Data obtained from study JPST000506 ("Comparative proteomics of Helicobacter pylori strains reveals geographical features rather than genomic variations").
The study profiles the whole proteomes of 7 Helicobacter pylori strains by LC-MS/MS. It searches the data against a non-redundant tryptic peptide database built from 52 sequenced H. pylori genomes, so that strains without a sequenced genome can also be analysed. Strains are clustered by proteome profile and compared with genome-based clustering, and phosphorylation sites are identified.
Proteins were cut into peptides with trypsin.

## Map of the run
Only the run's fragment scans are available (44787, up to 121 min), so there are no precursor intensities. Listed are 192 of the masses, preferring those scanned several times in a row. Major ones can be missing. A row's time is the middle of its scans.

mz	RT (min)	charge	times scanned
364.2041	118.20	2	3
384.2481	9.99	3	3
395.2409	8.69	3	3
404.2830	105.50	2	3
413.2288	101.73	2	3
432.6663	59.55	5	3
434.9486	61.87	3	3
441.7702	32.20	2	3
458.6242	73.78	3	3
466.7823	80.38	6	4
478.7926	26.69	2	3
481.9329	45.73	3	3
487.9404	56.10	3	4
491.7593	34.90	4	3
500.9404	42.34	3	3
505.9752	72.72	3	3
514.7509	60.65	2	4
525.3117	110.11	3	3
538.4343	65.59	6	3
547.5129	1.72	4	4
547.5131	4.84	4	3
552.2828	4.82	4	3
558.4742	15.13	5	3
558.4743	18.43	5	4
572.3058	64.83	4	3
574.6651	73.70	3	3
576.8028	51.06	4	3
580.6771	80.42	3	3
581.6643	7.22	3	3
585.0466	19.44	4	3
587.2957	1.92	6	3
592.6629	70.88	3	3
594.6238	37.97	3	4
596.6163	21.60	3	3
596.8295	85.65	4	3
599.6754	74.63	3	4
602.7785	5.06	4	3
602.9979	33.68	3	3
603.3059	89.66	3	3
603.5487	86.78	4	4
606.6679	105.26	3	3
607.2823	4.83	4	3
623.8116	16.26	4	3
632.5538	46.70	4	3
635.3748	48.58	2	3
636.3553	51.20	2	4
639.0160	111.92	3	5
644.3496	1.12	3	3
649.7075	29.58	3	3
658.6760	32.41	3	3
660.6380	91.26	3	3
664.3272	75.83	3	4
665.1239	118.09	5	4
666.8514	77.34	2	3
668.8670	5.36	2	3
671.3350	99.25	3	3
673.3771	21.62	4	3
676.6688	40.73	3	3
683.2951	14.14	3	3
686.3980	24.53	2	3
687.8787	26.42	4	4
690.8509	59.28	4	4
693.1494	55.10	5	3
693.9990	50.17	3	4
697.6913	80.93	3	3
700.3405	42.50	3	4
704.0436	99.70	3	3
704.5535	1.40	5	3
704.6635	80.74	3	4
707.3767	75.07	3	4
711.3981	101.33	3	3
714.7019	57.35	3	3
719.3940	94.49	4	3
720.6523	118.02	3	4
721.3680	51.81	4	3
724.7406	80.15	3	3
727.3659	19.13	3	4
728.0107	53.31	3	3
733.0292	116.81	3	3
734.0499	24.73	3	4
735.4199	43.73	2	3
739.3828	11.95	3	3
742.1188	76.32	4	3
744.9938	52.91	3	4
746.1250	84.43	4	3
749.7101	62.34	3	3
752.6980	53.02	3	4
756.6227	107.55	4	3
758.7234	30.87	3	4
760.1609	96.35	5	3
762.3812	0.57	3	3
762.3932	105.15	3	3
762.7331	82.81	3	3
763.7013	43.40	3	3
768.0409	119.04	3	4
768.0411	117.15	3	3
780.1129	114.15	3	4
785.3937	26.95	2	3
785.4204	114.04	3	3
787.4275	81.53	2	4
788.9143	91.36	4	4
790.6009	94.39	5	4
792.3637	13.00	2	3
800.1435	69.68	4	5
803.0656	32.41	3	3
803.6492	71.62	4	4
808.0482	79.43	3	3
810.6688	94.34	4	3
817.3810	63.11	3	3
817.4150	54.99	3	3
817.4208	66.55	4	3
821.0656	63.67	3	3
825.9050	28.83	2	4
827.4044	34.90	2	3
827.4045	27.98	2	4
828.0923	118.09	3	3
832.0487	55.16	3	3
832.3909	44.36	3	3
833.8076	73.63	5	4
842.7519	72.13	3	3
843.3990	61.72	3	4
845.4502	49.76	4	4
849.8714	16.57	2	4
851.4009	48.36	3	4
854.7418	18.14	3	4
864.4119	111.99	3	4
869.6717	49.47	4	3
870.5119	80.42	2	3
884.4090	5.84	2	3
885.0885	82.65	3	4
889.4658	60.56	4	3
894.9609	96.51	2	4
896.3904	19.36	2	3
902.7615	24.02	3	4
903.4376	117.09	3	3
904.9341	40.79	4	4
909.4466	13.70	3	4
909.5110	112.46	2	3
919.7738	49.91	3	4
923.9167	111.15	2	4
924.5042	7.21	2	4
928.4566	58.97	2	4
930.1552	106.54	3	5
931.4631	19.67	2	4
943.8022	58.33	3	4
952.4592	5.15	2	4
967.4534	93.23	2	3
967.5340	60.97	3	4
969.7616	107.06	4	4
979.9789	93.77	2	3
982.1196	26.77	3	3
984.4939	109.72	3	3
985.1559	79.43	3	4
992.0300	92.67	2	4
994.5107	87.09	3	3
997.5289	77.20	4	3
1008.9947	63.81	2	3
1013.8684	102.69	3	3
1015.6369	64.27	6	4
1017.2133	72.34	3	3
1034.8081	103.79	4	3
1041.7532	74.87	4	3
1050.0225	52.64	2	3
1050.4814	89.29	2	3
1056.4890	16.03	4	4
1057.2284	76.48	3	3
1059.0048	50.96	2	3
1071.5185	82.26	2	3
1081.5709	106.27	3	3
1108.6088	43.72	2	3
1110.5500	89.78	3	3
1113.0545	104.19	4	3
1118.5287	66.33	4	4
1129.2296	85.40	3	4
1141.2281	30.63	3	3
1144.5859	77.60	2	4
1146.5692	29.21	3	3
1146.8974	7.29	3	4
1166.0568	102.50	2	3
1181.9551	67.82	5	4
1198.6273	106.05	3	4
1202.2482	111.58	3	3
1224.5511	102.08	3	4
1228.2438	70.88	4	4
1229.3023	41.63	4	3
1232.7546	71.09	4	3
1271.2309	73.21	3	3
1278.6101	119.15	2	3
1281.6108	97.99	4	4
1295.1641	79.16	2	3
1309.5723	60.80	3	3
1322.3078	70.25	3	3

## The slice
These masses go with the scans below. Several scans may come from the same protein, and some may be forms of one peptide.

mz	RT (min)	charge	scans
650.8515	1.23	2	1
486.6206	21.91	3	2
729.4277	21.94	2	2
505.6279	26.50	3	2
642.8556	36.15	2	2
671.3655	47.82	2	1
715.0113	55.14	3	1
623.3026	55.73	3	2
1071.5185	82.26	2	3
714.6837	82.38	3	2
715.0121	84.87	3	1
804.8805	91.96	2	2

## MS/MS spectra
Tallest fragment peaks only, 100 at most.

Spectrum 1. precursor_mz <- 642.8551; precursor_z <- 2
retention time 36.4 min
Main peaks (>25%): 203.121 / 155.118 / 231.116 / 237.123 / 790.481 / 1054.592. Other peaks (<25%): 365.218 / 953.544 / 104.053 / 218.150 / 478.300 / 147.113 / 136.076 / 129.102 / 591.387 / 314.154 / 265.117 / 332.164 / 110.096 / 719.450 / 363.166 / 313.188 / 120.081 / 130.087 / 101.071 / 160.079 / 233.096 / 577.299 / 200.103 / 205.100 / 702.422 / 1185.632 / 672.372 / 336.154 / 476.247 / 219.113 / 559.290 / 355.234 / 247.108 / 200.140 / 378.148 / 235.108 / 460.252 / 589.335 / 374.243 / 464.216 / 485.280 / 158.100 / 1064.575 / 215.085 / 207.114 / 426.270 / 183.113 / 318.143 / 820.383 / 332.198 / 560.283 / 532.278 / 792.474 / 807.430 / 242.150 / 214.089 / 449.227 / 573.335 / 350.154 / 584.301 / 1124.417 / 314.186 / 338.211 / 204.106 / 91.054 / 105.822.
ID: VMTYAQLLFAK
Chance of being right: 99%
Peak annotations: immonium Q at 101.071, immonium M at 104.053, immonium F at 120.081, y1-H2O at 129.102, y1-NH3 at 130.087, immonium Y at 136.076, y1 at 147.113, internal AQ at 200.103, y2-H2O at 200.140, a2 at 203.121, internal MT-CO at 205.100, internal YA-CO at 207.114, internal MT-H2O at 215.085, y2 at 218.150, internal FA at 219.113, b2 at 231.116, internal MT at 233.096, internal YA at 235.108, internal TY-CO at 237.123, internal QL at 242.150, internal TY-H2O at 247.108, internal TY at 265.117, internal AQL at 313.188, b3-H2O at 314.154, internal AQL isotope at 314.186, internal TYA-H2O at 318.143, b3 at 332.164, internal LFA at 332.198, internal TYA at 336.154, internal QLL at 355.234, internal YAQ at 363.166, y3 at 365.218, internal LLF at 374.243, internal AQLL at 426.270, internal TYAQ at 464.216, internal YAQL at 476.247, y4 at 478.300, y5 at 591.387, y6-NH3 at 702.422, y6 at 719.450, y7 at 790.481, y8 at 953.544, y9 at 1054.592, y10 at 1185.632

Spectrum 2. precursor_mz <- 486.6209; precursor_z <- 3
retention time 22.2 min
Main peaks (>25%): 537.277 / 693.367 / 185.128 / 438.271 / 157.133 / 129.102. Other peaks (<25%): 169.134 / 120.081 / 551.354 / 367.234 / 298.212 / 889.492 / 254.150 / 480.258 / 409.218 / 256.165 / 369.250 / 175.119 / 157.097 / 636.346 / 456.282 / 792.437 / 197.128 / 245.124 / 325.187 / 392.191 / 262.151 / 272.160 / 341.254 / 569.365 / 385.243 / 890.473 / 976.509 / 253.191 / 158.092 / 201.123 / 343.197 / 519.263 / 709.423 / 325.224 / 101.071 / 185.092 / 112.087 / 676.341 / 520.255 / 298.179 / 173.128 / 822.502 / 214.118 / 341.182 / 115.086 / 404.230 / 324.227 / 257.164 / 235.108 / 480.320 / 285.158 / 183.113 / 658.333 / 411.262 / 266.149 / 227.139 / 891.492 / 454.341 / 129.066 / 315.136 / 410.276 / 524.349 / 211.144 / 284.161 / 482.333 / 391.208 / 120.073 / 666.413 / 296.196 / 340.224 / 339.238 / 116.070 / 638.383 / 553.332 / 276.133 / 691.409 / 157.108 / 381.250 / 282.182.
ID: IALALSPVGVGAFSR
Chance of being right: 99%
Peak annotations: internal GA-CO at 101.071, immonium R-NH3 at 112.087, immonium F at 120.081, internal GA at 129.066, internal VG-CO at 129.102, internal VG at 157.097, y1-H2O at 157.108, a2 at 157.133, y1-NH3 at 158.092, internal PV-CO at 169.134, internal LS-CO at 173.128, y1 at 175.119, internal LS-H2O at 183.113, internal SP at 185.092, b2 at 185.128, internal PV at 197.128, internal LS at 201.123, internal GVG at 214.118, internal FS at 235.108, y2-NH3 at 245.124, internal PVG at 254.150, internal ALA at 256.165, internal ALA isotope at 257.164, y2 at 262.151, internal SPV-H2O at 266.149, internal ALS at 272.160, internal GAF at 276.133, internal SPV at 284.161, internal GVGA at 285.158, internal LSP at 298.179, b3 at 298.212, internal SPVG at 341.182, a4 at 341.254, b4 at 369.250, internal LALS at 385.243, y3-H2O at 391.208, y3-NH3 at 392.191, y3 at 409.218, a5 at 454.341, y4 at 480.258, b5 at 482.333, y5-H2O at 519.263, y5-NH3 at 520.255, y5 at 537.277, b6-H2O at 551.354, b6 at 569.365, y6 at 636.346, b7 at 666.413, y7-NH3 at 676.341, y7 at 693.367, y8 at 792.437, b9 at 822.502, y9 at 889.492

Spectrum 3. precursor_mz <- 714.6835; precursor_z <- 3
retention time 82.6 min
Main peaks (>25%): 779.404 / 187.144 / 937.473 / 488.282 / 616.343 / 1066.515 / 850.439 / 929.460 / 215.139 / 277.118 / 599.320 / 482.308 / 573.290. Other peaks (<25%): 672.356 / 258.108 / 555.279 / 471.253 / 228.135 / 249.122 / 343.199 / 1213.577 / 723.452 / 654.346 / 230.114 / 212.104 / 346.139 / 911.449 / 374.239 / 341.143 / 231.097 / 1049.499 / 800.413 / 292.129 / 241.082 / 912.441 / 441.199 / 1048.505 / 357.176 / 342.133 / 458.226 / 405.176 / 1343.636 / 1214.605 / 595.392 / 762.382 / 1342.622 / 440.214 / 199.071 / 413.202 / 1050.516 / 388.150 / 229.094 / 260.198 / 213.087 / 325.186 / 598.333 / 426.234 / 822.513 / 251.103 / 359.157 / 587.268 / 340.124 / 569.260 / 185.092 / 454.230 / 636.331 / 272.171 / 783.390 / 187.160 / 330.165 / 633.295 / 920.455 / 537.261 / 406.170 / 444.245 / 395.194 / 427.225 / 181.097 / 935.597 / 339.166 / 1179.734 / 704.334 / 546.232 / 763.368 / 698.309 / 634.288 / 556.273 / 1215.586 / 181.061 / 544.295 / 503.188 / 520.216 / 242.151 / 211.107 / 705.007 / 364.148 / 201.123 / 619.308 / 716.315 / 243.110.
ID: TLQTEVQEFESAYQNNLK
Chance of being right: 99%
Peak annotations: a2 at 187.144, internal QT-H2O at 212.104, internal TE-H2O at 213.087, b2 at 215.139, internal VQ at 228.135, internal NN at 229.094, internal QT at 230.114, internal TE at 231.097, internal LQ at 242.151, internal QN at 243.110, internal EF-CO at 249.122, internal QE at 258.108, y2 at 260.198, internal EF at 277.118, internal YQ at 292.129, b3-H2O at 325.186, internal TEV at 330.165, internal EVQ-H2O at 339.166, internal QTE-H2O at 341.143, b3 at 343.199, internal FES-H2O at 346.139, internal EVQ at 357.176, internal QTE at 359.157, internal FES at 364.148, y3 at 374.239, internal QEF at 405.176, internal YQN at 406.170, b4-H2O at 426.234, b4 at 444.245, internal QTEV at 458.226, y4-NH3 at 471.253, y4 at 488.282, internal YQNN at 520.216, b5-H2O at 555.279, b5-H2O isotope at 556.273, b5 at 573.290, y5-NH3 at 599.320, y5 at 616.343, b6-H2O at 654.346, b6 at 672.356, y6-NH3 at 762.382, y6 at 779.404, b7-NH3 at 783.390, b7 at 800.413, y7 at 850.439, b8-H2O at 911.449, b8-NH3 at 912.441, y8-NH3 at 920.455, b8 at 929.460, y8 at 937.473, y9-H2O at 1048.505, y9-NH3 at 1049.499, y9-NH3 isotope at 1050.516, y9 at 1066.515, y10 at 1213.577, y11 at 1342.622, y11 isotope at 1343.636
Probably co-isolated: DYNTDQNISGVLVQLPLPR (3+, m/z 714.71): y2 at 272.171, y4 at 482.308, y5 at 595.392, y6 at 723.452, y7 at 822.513, y8 at 935.597

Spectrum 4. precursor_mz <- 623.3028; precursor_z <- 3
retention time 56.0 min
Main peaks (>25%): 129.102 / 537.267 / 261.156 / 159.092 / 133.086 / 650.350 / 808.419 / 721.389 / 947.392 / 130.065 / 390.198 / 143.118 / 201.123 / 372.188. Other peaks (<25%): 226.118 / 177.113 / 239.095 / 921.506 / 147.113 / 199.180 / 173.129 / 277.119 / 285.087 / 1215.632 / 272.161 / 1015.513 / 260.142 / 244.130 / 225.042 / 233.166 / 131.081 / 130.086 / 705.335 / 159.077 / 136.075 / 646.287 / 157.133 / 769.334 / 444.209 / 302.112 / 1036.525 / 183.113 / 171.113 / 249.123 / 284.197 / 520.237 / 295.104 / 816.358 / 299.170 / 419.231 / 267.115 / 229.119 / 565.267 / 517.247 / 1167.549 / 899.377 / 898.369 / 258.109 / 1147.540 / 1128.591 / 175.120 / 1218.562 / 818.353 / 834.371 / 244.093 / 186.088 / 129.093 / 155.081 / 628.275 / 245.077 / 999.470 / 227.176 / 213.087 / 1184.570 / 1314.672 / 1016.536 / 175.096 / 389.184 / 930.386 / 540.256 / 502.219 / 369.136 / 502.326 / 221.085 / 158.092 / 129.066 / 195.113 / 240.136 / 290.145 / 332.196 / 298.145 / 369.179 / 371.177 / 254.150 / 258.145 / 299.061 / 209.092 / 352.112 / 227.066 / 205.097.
ID: MKEQEWDLSALFENK
Chance of being right: 99%
Peak annotations: y1-H2O at 129.102, y1-NH3 at 130.086, y2^2+ at 131.081, y1 at 147.113, internal SA at 159.077, immonium W at 159.092, internal LS-CO at 173.129, internal LS-H2O at 183.113, b3-H2O^2+ at 186.088, internal LS at 201.123, internal DL at 229.119, internal KE-H2O at 240.136, internal EN at 244.093, y2-NH3 at 244.130, internal FE-CO at 249.123, internal LSA-H2O at 254.150, internal EQ at 258.109, internal KE at 258.145, b2 at 260.142, y2 at 261.156, internal LSA at 272.161, internal FE at 277.119, internal WD at 302.112, internal ALF at 332.196, b3-H2O at 371.177, y3-H2O at 372.188, b3 at 389.184, y3 at 390.198, internal SALF at 419.231, b4 at 517.247, y4-NH3 at 520.237, y4 at 537.267, b5-H2O at 628.275, b5 at 646.287, y5 at 650.350, y6 at 721.389, y7 at 808.419, y8 at 921.506, b7 at 947.392, y9 at 1036.525

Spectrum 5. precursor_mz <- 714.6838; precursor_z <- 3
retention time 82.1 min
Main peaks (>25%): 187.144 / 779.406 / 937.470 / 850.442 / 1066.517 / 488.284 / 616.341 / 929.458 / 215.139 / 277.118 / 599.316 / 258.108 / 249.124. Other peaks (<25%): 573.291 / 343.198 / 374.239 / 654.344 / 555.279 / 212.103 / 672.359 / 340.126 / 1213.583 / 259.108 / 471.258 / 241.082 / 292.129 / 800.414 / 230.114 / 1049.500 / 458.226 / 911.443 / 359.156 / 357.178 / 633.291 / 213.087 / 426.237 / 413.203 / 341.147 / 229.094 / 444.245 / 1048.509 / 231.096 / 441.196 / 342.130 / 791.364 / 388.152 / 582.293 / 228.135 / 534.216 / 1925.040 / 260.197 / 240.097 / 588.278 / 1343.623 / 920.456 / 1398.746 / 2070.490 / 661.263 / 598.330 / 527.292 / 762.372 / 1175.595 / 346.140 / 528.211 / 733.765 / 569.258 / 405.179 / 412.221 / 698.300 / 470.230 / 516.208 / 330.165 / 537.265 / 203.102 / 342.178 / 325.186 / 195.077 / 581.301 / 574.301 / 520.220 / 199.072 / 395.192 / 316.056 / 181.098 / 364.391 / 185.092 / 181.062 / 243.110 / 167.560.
The same precursor as scan 3. Recurring here: scan 3's y3, y4, y5, y6, y7, y8, y9 and y10.
ID: TLQTEVQEFESAYQNNLK
Chance of being right: 99%
Peak annotations: a2 at 187.144, internal TE-CO at 203.102, internal QT-H2O at 212.103, internal TE-H2O at 213.087, b2 at 215.139, internal VQ at 228.135, internal NN at 229.094, internal QT at 230.114, internal TE at 231.096, internal QE-H2O at 240.097, internal QN at 243.110, internal EF-CO at 249.124, internal QE at 258.108, internal EF-H2O at 259.108, y2 at 260.197, internal EF at 277.118, internal YQ at 292.129, b3-H2O at 325.186, internal TEV at 330.165, internal QTE-H2O at 341.147, internal NNL at 342.178, b3 at 343.198, internal EVQ at 357.178, internal QTE at 359.156, y3 at 374.239, internal QEF at 405.179, b4-H2O at 426.237, b4 at 444.245, internal QTEV at 458.226, internal QNNL at 470.230, y4-NH3 at 471.258, y4 at 488.284, internal YQNN at 520.220, internal QEFE at 534.216, b5-H2O at 555.279, b5 at 573.291, b5 isotope at 574.301, y5-NH3 at 599.316, y5 at 616.341, b6-H2O at 654.344, b6 at 672.359, y6-NH3 at 762.372, y6 at 779.406, b7 at 800.414, y7 at 850.442, b8-H2O at 911.443, y8-NH3 at 920.456, b8 at 929.458, y8 at 937.470, y9-H2O at 1048.509, y9-H2O isotope at 1049.500, y9 at 1066.517, y10 at 1213.583

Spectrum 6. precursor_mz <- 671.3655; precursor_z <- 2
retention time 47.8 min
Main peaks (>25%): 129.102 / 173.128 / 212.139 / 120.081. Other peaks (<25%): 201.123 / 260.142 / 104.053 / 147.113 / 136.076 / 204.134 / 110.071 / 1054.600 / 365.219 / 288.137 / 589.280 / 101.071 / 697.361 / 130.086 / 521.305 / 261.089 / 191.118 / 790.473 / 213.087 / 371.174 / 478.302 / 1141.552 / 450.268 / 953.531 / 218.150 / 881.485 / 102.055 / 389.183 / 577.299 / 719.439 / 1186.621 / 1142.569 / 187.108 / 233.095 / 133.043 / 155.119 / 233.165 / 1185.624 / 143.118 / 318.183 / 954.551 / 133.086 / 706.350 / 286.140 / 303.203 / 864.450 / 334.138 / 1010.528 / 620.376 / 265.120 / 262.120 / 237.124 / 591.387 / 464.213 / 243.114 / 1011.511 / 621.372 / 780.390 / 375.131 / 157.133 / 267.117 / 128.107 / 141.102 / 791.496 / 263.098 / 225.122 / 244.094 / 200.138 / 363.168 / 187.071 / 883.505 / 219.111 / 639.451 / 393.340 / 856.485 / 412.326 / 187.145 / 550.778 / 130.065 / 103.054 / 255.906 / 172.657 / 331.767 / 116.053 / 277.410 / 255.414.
Relative to scan 1, this peptide measures about 57.02 Da heavier. The peaks in common include scan 1's y3, y4, y5, y6, y7, y8, y9 and y10. Shifted by that mass: that scan's b2 to 288.137, b3 to 389.183.
ID: [Carbamidomethyl]-VMTYAQLLFAK
Chance of being right: 90%
Peak annotations: immonium Q at 101.071, immonium M at 104.053, immonium F at 120.081, a1 at 129.102, y1-NH3 at 130.086, immonium Y at 136.076, y1 at 147.113, internal FA-CO at 191.118, y2-H2O at 200.138, y2-NH3 at 201.123, y2 at 218.150, internal FA at 219.111, internal MT at 233.095, internal TY-CO at 237.124, a2 at 260.142, internal TY at 265.120, b2 at 288.137, internal YAQ at 363.168, y3 at 365.219, b3-H2O at 371.174, b3 at 389.183, internal TYAQ at 464.213, y4 at 478.302, y5 at 591.387, y6 at 719.439, y7 at 790.473, y8 at 953.531, y9 at 1054.600, y10 at 1185.624, y10 isotope at 1186.621

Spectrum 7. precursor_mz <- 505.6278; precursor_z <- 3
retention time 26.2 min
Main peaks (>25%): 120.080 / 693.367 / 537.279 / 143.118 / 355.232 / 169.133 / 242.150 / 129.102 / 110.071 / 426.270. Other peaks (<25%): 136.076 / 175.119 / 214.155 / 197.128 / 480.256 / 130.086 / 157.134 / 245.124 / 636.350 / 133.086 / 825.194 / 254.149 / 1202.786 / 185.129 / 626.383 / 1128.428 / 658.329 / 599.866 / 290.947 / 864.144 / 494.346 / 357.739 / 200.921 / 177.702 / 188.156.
Against scan 2, this peptide measures about 57.02 Da heavier. Shared peaks include scan 2's y1, y4, y5, y6 and y7. Shifted by that mass: that scan's b2 to 242.150, b3 to 355.232, b4 to 426.270, b6 to 626.383.
ID: [Carbamidomethyl]-IALALSPVGVGAFSR
Chance of being right: 75%
Peak annotations: immonium F at 120.080, a1 at 143.118, internal AL-CO at 157.134, internal PV-CO at 169.133, y1 at 175.119, internal AL at 185.129, internal PV at 197.128, a2 at 214.155, b2 at 242.150, y2-NH3 at 245.124, internal PVG at 254.149, b3 at 355.232, b4 at 426.270, y4 at 480.256, y5 at 537.279, b6 at 626.383, y6 at 636.350, y7 at 693.367

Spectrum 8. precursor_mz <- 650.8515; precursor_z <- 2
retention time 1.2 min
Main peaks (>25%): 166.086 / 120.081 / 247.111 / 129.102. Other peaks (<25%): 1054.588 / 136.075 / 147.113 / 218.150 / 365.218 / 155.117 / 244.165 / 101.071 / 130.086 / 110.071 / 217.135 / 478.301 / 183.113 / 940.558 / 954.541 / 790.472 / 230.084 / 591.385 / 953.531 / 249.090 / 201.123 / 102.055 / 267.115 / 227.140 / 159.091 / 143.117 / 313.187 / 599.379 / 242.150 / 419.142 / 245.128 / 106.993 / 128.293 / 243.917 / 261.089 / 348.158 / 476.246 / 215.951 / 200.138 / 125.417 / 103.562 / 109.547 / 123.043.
Against scan 1, this peptide measures about 15.99 Da heavier. The peaks in common include scan 1's y1, y2, y3, y4, y5, y7, y8 and y9. Shifted by that mass: that scan's b2 to 247.111, b3 to 348.158.
ID: VM[Oxidation]TYAQLLFAK
Chance of being right: 99%
Peak annotations: immonium Q at 101.071, immonium F at 120.081, y1-H2O at 129.102, y1-NH3 at 130.086, immonium Y at 136.075, y1 at 147.113, b2-CH4SO at 183.113, y2-H2O at 200.138, y2-NH3 at 201.123, y2 at 218.150, internal QL at 242.150, b2 at 247.111, internal M[Oxidation]T at 249.090, internal AQL at 313.187, b3 at 348.158, y3 at 365.218, internal YAQL at 476.246, y4 at 478.301, y5 at 591.385, y7 at 790.472, y8 at 953.531, y8 isotope at 954.541, y9 at 1054.588

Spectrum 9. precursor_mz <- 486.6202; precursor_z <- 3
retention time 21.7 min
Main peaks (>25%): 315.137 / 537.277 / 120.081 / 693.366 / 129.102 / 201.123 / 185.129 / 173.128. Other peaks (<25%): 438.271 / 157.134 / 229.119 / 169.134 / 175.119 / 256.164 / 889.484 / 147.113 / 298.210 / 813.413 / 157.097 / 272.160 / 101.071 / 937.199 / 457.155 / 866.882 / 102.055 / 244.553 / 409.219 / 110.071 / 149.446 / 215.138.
The same precursor as scan 2. Recurring here: scan 2's b2, b3, y1, y3, y5, y7 and y9.
ID: IALALSPVGVGAFSR
Chance of being right: 99%
Peak annotations: immonium F at 120.081, internal VG-CO at 129.102, internal VG at 157.097, a2 at 157.134, internal LS-CO at 173.128, y1 at 175.119, b2 at 185.129, internal LS at 201.123, internal ALA at 256.164, internal ALS at 272.160, b3 at 298.210, y3 at 409.219, y5 at 537.277, y7 at 693.366, y9 at 889.484

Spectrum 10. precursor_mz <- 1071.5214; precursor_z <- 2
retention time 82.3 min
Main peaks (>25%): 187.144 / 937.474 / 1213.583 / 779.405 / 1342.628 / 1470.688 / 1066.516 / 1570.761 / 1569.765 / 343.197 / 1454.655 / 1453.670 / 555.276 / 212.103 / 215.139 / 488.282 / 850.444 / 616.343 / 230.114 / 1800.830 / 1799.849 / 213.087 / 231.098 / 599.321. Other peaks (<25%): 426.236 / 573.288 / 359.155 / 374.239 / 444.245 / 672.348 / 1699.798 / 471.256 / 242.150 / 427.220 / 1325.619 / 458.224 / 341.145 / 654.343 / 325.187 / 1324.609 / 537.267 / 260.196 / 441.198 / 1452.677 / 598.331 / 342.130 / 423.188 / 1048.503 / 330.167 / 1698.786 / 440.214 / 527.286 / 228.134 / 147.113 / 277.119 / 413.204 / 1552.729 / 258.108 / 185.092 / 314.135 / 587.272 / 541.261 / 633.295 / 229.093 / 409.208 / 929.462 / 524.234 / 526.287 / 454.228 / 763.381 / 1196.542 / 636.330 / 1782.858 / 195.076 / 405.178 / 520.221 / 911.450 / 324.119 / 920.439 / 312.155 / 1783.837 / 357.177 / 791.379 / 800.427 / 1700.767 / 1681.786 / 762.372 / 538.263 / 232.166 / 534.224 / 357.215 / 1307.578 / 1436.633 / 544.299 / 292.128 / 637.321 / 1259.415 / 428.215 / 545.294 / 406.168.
Same neutral mass as scan 3, in a different charge state and at about the same time. Recurring here: that scan's y4, y5, y6, y7, y8, y9, y10 and y11.
ID: TLQTEVQEFESAYQNNLK
Chance of being right: 99%
Peak annotations: y1 at 147.113, a2 at 187.144, internal QT-H2O at 212.103, internal TE-H2O at 213.087, b2 at 215.139, internal VQ at 228.134, internal NN at 229.093, internal QT at 230.114, internal TE at 231.098, internal LQ at 242.150, internal QE at 258.108, y2 at 260.196, internal EF at 277.119, internal YQ at 292.128, internal TEV-H2O at 312.155, b3-H2O at 325.187, internal TEV at 330.167, internal QTE-H2O at 341.145, b3 at 343.197, internal EVQ at 357.177, y3-NH3 at 357.215, internal QTE at 359.155, y3 at 374.239, internal QEF at 405.178, internal EFE at 406.168, b4-H2O at 426.236, b4-NH3 at 427.220, b4-NH3 isotope at 428.215, b4 at 444.245, internal QTEV at 458.224, y4-NH3 at 471.256, y4 at 488.282, internal YQNN at 520.221, internal QEFE at 534.224, a5 at 545.294, b5-H2O at 555.276, b5 at 573.288, y5-NH3 at 599.321, y5 at 616.343, b6-H2O at 654.343, y6-NH3 at 762.372, y6 at 779.405, y7 at 850.444, b8-H2O at 911.450, y8-NH3 at 920.439, b8 at 929.462, y8 at 937.474, y9-H2O at 1048.503, y9 at 1066.516, y10 at 1213.583, y11-H2O at 1324.609, y11-H2O isotope at 1325.619, y11 at 1342.628, y12-H2O at 1452.677, y12-NH3 at 1453.670, y12-NH3 isotope at 1454.655, y12 at 1470.688, y13-NH3 at 1552.729, y13 at 1569.765, y13 isotope at 1570.761, y14-NH3 at 1681.786, y14 at 1698.786, y14 isotope at 1699.798, y15 at 1799.849, y15 isotope at 1800.830

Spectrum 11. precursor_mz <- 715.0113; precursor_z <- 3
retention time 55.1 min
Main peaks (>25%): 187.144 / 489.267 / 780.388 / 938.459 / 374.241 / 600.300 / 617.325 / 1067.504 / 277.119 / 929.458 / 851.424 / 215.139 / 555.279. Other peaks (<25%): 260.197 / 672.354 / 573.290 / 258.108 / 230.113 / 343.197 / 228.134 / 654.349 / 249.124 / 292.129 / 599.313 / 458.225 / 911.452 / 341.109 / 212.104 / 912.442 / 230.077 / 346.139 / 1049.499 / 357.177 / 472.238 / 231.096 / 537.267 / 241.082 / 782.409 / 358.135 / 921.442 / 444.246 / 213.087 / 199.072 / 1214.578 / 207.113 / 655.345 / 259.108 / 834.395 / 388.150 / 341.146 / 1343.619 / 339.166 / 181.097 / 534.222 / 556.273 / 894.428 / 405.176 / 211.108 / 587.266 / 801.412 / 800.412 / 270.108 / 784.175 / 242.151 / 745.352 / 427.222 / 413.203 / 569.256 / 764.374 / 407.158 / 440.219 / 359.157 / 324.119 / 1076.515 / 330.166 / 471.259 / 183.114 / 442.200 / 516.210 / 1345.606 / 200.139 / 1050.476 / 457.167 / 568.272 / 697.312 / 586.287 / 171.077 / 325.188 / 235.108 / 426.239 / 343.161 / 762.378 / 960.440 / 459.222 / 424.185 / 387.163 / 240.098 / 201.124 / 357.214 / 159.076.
Relative to scan 5, this peptide measures about 0.98 Da heavier. Recurring here: that scan's b3, b4, b5, b6, b7, b8, y2 and y3. Shifted by that mass: that scan's y4 to 489.267, y5 to 617.325, y6 to 780.388, y7 to 851.424, y8 to 938.459.
ID: TLQTEVQEFESAYQN[Deamidated]NLK
Chance of being right: 95%
Peak annotations: internal SA at 159.076, a2 at 187.144, internal VQ-CO at 200.139, internal AY-CO at 207.113, internal QT-H2O at 212.104, internal TE-H2O at 213.087, b2 at 215.139, internal VQ at 228.134, internal N[Deamidated]N at 230.077, internal QT at 230.113, internal TE at 231.096, internal AY at 235.108, internal QE-H2O at 240.098, internal LQ at 242.151, internal EF-CO at 249.124, internal QE at 258.108, internal EF-H2O at 259.108, y2 at 260.197, internal EF at 277.119, internal YQ at 292.129, b3-H2O at 325.188, internal TEV at 330.166, internal EVQ-H2O at 339.166, internal QTE-H2O at 341.146, internal N[Deamidated]NL at 343.161, b3 at 343.197, internal EVQ at 357.177, y3-NH3 at 357.214, internal QN[Deamidated]N at 358.135, internal QTE at 359.157, y3 at 374.241, internal QEF-H2O at 387.163, internal QEF at 405.176, internal YQN[Deamidated] at 407.158, b4-H2O at 426.239, b4-NH3 at 427.222, b4 at 444.246, internal QTEV at 458.225, internal QTEV isotope at 459.222, y4-H2O at 471.259, y4-NH3 at 472.238, y4 at 489.267, internal QEFE at 534.222, b5-H2O at 555.279, b5-H2O isotope at 556.273, b5 at 573.290, y5-NH3 at 600.300, y5 at 617.325, b6-H2O at 654.349, b6-H2O isotope at 655.345, b6 at 672.354, y6 at 780.388, b7-H2O at 782.409, b7 at 800.412, b7 isotope at 801.412, y7-NH3 at 834.395, y7 at 851.424, b8-H2O at 911.452, b8-H2O isotope at 912.442, b8 at 929.458, y8 at 938.459, y9-H2O at 1049.499, y9-NH3 at 1050.476, y9 at 1067.504, b9 at 1076.515, y10 at 1214.578, y11 at 1343.619

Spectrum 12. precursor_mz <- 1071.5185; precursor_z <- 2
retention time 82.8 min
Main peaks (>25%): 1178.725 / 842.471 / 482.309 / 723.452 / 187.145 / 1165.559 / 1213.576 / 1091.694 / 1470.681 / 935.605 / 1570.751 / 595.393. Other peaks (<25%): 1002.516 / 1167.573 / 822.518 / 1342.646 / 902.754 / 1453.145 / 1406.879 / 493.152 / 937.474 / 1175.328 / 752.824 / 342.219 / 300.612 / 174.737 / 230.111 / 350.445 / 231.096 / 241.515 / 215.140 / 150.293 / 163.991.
The same precursor as scan 10. Recurring here: that scan's b2, y8, y10, y11 and y12.
ID: TLQTEVQEFESAYQNNLK
Chance of being right: 90%
Peak annotations: a2 at 187.145, b2 at 215.140, y8 at 937.474, y10 at 1213.576, y11 at 1342.646, y12 at 1470.681
Probably co-isolated: DYNTDQNISGVLVQLPLPR (2+, m/z 1071.56): y4 at 482.309, y5 at 595.393, y6 at 723.452, y7 at 822.518, y8 at 935.605, y10 at 1091.694, y11 at 1178.725

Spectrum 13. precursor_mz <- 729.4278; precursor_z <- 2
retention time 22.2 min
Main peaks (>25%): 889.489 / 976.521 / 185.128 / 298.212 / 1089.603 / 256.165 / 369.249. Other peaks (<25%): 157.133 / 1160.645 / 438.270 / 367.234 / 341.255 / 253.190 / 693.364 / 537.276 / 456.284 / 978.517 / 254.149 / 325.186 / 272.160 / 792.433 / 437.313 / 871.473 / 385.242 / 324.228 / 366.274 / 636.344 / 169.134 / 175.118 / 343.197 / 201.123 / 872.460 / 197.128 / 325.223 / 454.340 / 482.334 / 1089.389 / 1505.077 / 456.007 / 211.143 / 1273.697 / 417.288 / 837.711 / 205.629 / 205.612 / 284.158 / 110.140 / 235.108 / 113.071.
The same neutral mass as scan 2, at another charge and at about the same time. Shared peaks include that scan's b4, b5, y1, y5, y6, y7, y8 and y9.
ID: IALALSPVGVGAFSR
Chance of being right: 99%
Peak annotations: a2 at 157.133, internal PV-CO at 169.134, y1 at 175.118, b2 at 185.128, internal PV at 197.128, internal LS at 201.123, internal FS at 235.108, internal PVG at 254.149, internal ALA at 256.165, internal ALS at 272.160, internal SPV at 284.158, b3 at 298.212, a4 at 341.255, b4 at 369.249, internal LALS at 385.242, a5 at 454.340, b5 at 482.334, y5 at 537.276, y6 at 636.344, y7 at 693.364, y8 at 792.433, y9-H2O at 871.473, y9-NH3 at 872.460, y9 at 889.489, y10 at 976.521, y11 at 1089.603, y12 at 1160.645

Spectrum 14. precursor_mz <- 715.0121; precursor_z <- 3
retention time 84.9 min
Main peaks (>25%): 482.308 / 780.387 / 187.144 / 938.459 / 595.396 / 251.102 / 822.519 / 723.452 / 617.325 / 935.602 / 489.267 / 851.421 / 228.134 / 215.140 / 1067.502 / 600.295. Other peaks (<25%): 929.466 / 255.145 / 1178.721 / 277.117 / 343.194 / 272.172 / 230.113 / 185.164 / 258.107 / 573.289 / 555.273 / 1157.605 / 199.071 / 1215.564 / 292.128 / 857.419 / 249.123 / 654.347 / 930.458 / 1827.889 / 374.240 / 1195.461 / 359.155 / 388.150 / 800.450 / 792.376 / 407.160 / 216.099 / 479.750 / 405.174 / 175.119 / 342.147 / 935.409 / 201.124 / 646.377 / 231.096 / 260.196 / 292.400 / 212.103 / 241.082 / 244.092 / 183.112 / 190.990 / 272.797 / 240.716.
The same precursor as scan 11, but 30 min later. Recurring here: that scan's y2, y3, y4, y5, y6, y7, y8 and y9.
ID: TLQTEVQEFESAYQN[Deamidated]NLK
Chance of being right: 85%
Other contenders: TLQTEVQEFESAYQNN[Deamidated]LK (confidence 10%)
The fragments leave the site open.
Peak annotations, assuming the first: a2 at 187.144, internal QT-H2O at 212.103, b2 at 215.140, internal QN[Deamidated]-CO at 216.099, internal VQ at 228.134, internal QT at 230.113, internal TE at 231.096, internal QN[Deamidated] at 244.092, internal EF-CO at 249.123, internal QE at 258.107, y2 at 260.196, internal EF at 277.117, internal YQ at 292.128, b3 at 343.194, internal QTE at 359.155, y3 at 374.240, internal QEF at 405.174, internal YQN[Deamidated] at 407.160, y4 at 489.267, b5-H2O at 555.273, b5 at 573.289, y5-NH3 at 600.295, y5 at 617.325, b6-H2O at 654.347, y6 at 780.387, y7 at 851.421, b8 at 929.466, b8 isotope at 930.458, y8 at 938.459, y9 at 1067.502

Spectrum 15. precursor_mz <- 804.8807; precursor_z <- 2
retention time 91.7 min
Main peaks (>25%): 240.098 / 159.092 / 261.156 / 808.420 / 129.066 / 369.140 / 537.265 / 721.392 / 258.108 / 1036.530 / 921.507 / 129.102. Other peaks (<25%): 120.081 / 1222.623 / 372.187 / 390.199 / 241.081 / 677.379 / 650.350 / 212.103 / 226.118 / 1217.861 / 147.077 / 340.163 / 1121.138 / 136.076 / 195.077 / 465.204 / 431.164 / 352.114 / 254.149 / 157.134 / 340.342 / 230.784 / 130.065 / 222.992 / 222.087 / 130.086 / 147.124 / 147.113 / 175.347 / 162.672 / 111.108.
Against scan 4, the neutral mass is about 259.14 Da lighter. The peaks in common include scan 4's y2, y3, y4, y5, y6, y7, y8 and y9. Shifted by that mass: that scan's b4 to 258.108 (b2 here).
ID: EQEWDLSALFENK
Chance of being right: 99%
Peak annotations: immonium F at 120.081, y1-H2O at 129.102, y1-NH3 at 130.086, y1 at 147.113, immonium W at 159.092, b2-H2O at 240.098, b2-NH3 at 241.081, b2 at 258.108, y2 at 261.156, b3-H2O at 369.140, y3-H2O at 372.187, y3 at 390.199, y4 at 537.265, y5 at 650.350, y6 at 721.392, y7 at 808.420, y8 at 921.507, y9 at 1036.530, y10 at 1222.623

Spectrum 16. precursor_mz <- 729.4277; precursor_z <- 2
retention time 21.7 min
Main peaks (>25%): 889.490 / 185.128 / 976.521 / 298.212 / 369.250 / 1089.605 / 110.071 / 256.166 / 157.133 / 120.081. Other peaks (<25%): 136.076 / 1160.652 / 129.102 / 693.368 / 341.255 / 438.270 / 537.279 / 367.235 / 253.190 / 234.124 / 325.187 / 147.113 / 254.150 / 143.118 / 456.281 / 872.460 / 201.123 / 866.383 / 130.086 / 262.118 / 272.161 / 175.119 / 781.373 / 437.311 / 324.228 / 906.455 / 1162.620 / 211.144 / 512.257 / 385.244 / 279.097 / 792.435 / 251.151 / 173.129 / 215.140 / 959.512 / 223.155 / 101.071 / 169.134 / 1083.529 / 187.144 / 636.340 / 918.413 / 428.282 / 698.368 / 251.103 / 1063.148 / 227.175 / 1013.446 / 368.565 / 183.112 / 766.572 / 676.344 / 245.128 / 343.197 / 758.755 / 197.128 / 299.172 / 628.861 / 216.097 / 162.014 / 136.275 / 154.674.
Same neutral mass as scan 2, at another charge and at about the same time. The peaks in common include scan 2's b3, b4, y1, y5, y6, y7, y8 and y9.
ID: IALALSPVGVGAFSR
Chance of being right: 99%
Peak annotations: immonium F at 120.081, a2 at 157.133, internal PV-CO at 169.134, internal LS-CO at 173.129, y1 at 175.119, internal LS-H2O at 183.112, b2 at 185.128, internal PV at 197.128, internal LS at 201.123, y2-NH3 at 245.128, internal PVG at 254.150, internal ALA at 256.166, internal ALS at 272.161, b3 at 298.212, a4 at 341.255, b4 at 369.250, internal LALS at 385.244, y5 at 537.279, y6 at 636.340, y7-NH3 at 676.344, y7 at 693.368, y8 at 792.435, y9-NH3 at 872.460, y9 at 889.490, y10 at 976.521, y11 at 1089.605, y12 at 1160.652

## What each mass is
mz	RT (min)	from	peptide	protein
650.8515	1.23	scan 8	VM[Oxidation]TYAQLLFAK	pepF1
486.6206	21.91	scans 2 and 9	IALALSPVGVGAFSR	pepF1
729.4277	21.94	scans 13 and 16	IALALSPVGVGAFSR	pepF1
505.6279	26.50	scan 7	[Carbamidomethyl]-IALALSPVGVGAFSR (uncertain)	pepF1, if the peptide is right
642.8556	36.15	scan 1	VMTYAQLLFAK	pepF1
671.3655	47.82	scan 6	[Carbamidomethyl]-VMTYAQLLFAK	pepF1
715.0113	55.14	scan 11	TLQTEVQEFESAYQN[Deamidated]NLK	a variant or close relative of pepF1
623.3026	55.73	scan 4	MKEQEWDLSALFENK	pepF1
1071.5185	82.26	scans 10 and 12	TLQTEVQEFESAYQNNLK	a variant or close relative of pepF1
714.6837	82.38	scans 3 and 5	TLQTEVQEFESAYQNNLK	a variant or close relative of pepF1
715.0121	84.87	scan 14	TLQTEVQEFESAYQN[Deamidated]NLK (site uncertain)	a variant or close relative of pepF1
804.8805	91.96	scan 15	EQEWDLSALFENK	pepF1

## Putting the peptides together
- Scans 1, 2, 3, 4, 5, 6, 8, 9, 10, 11, 12, 13, 14, 15 and 16: 5 peptides of Oligoendopeptidase F, plasmid (pepF1, A0AAD1DBB7) or of its close relatives. Scan 7 may belong here too.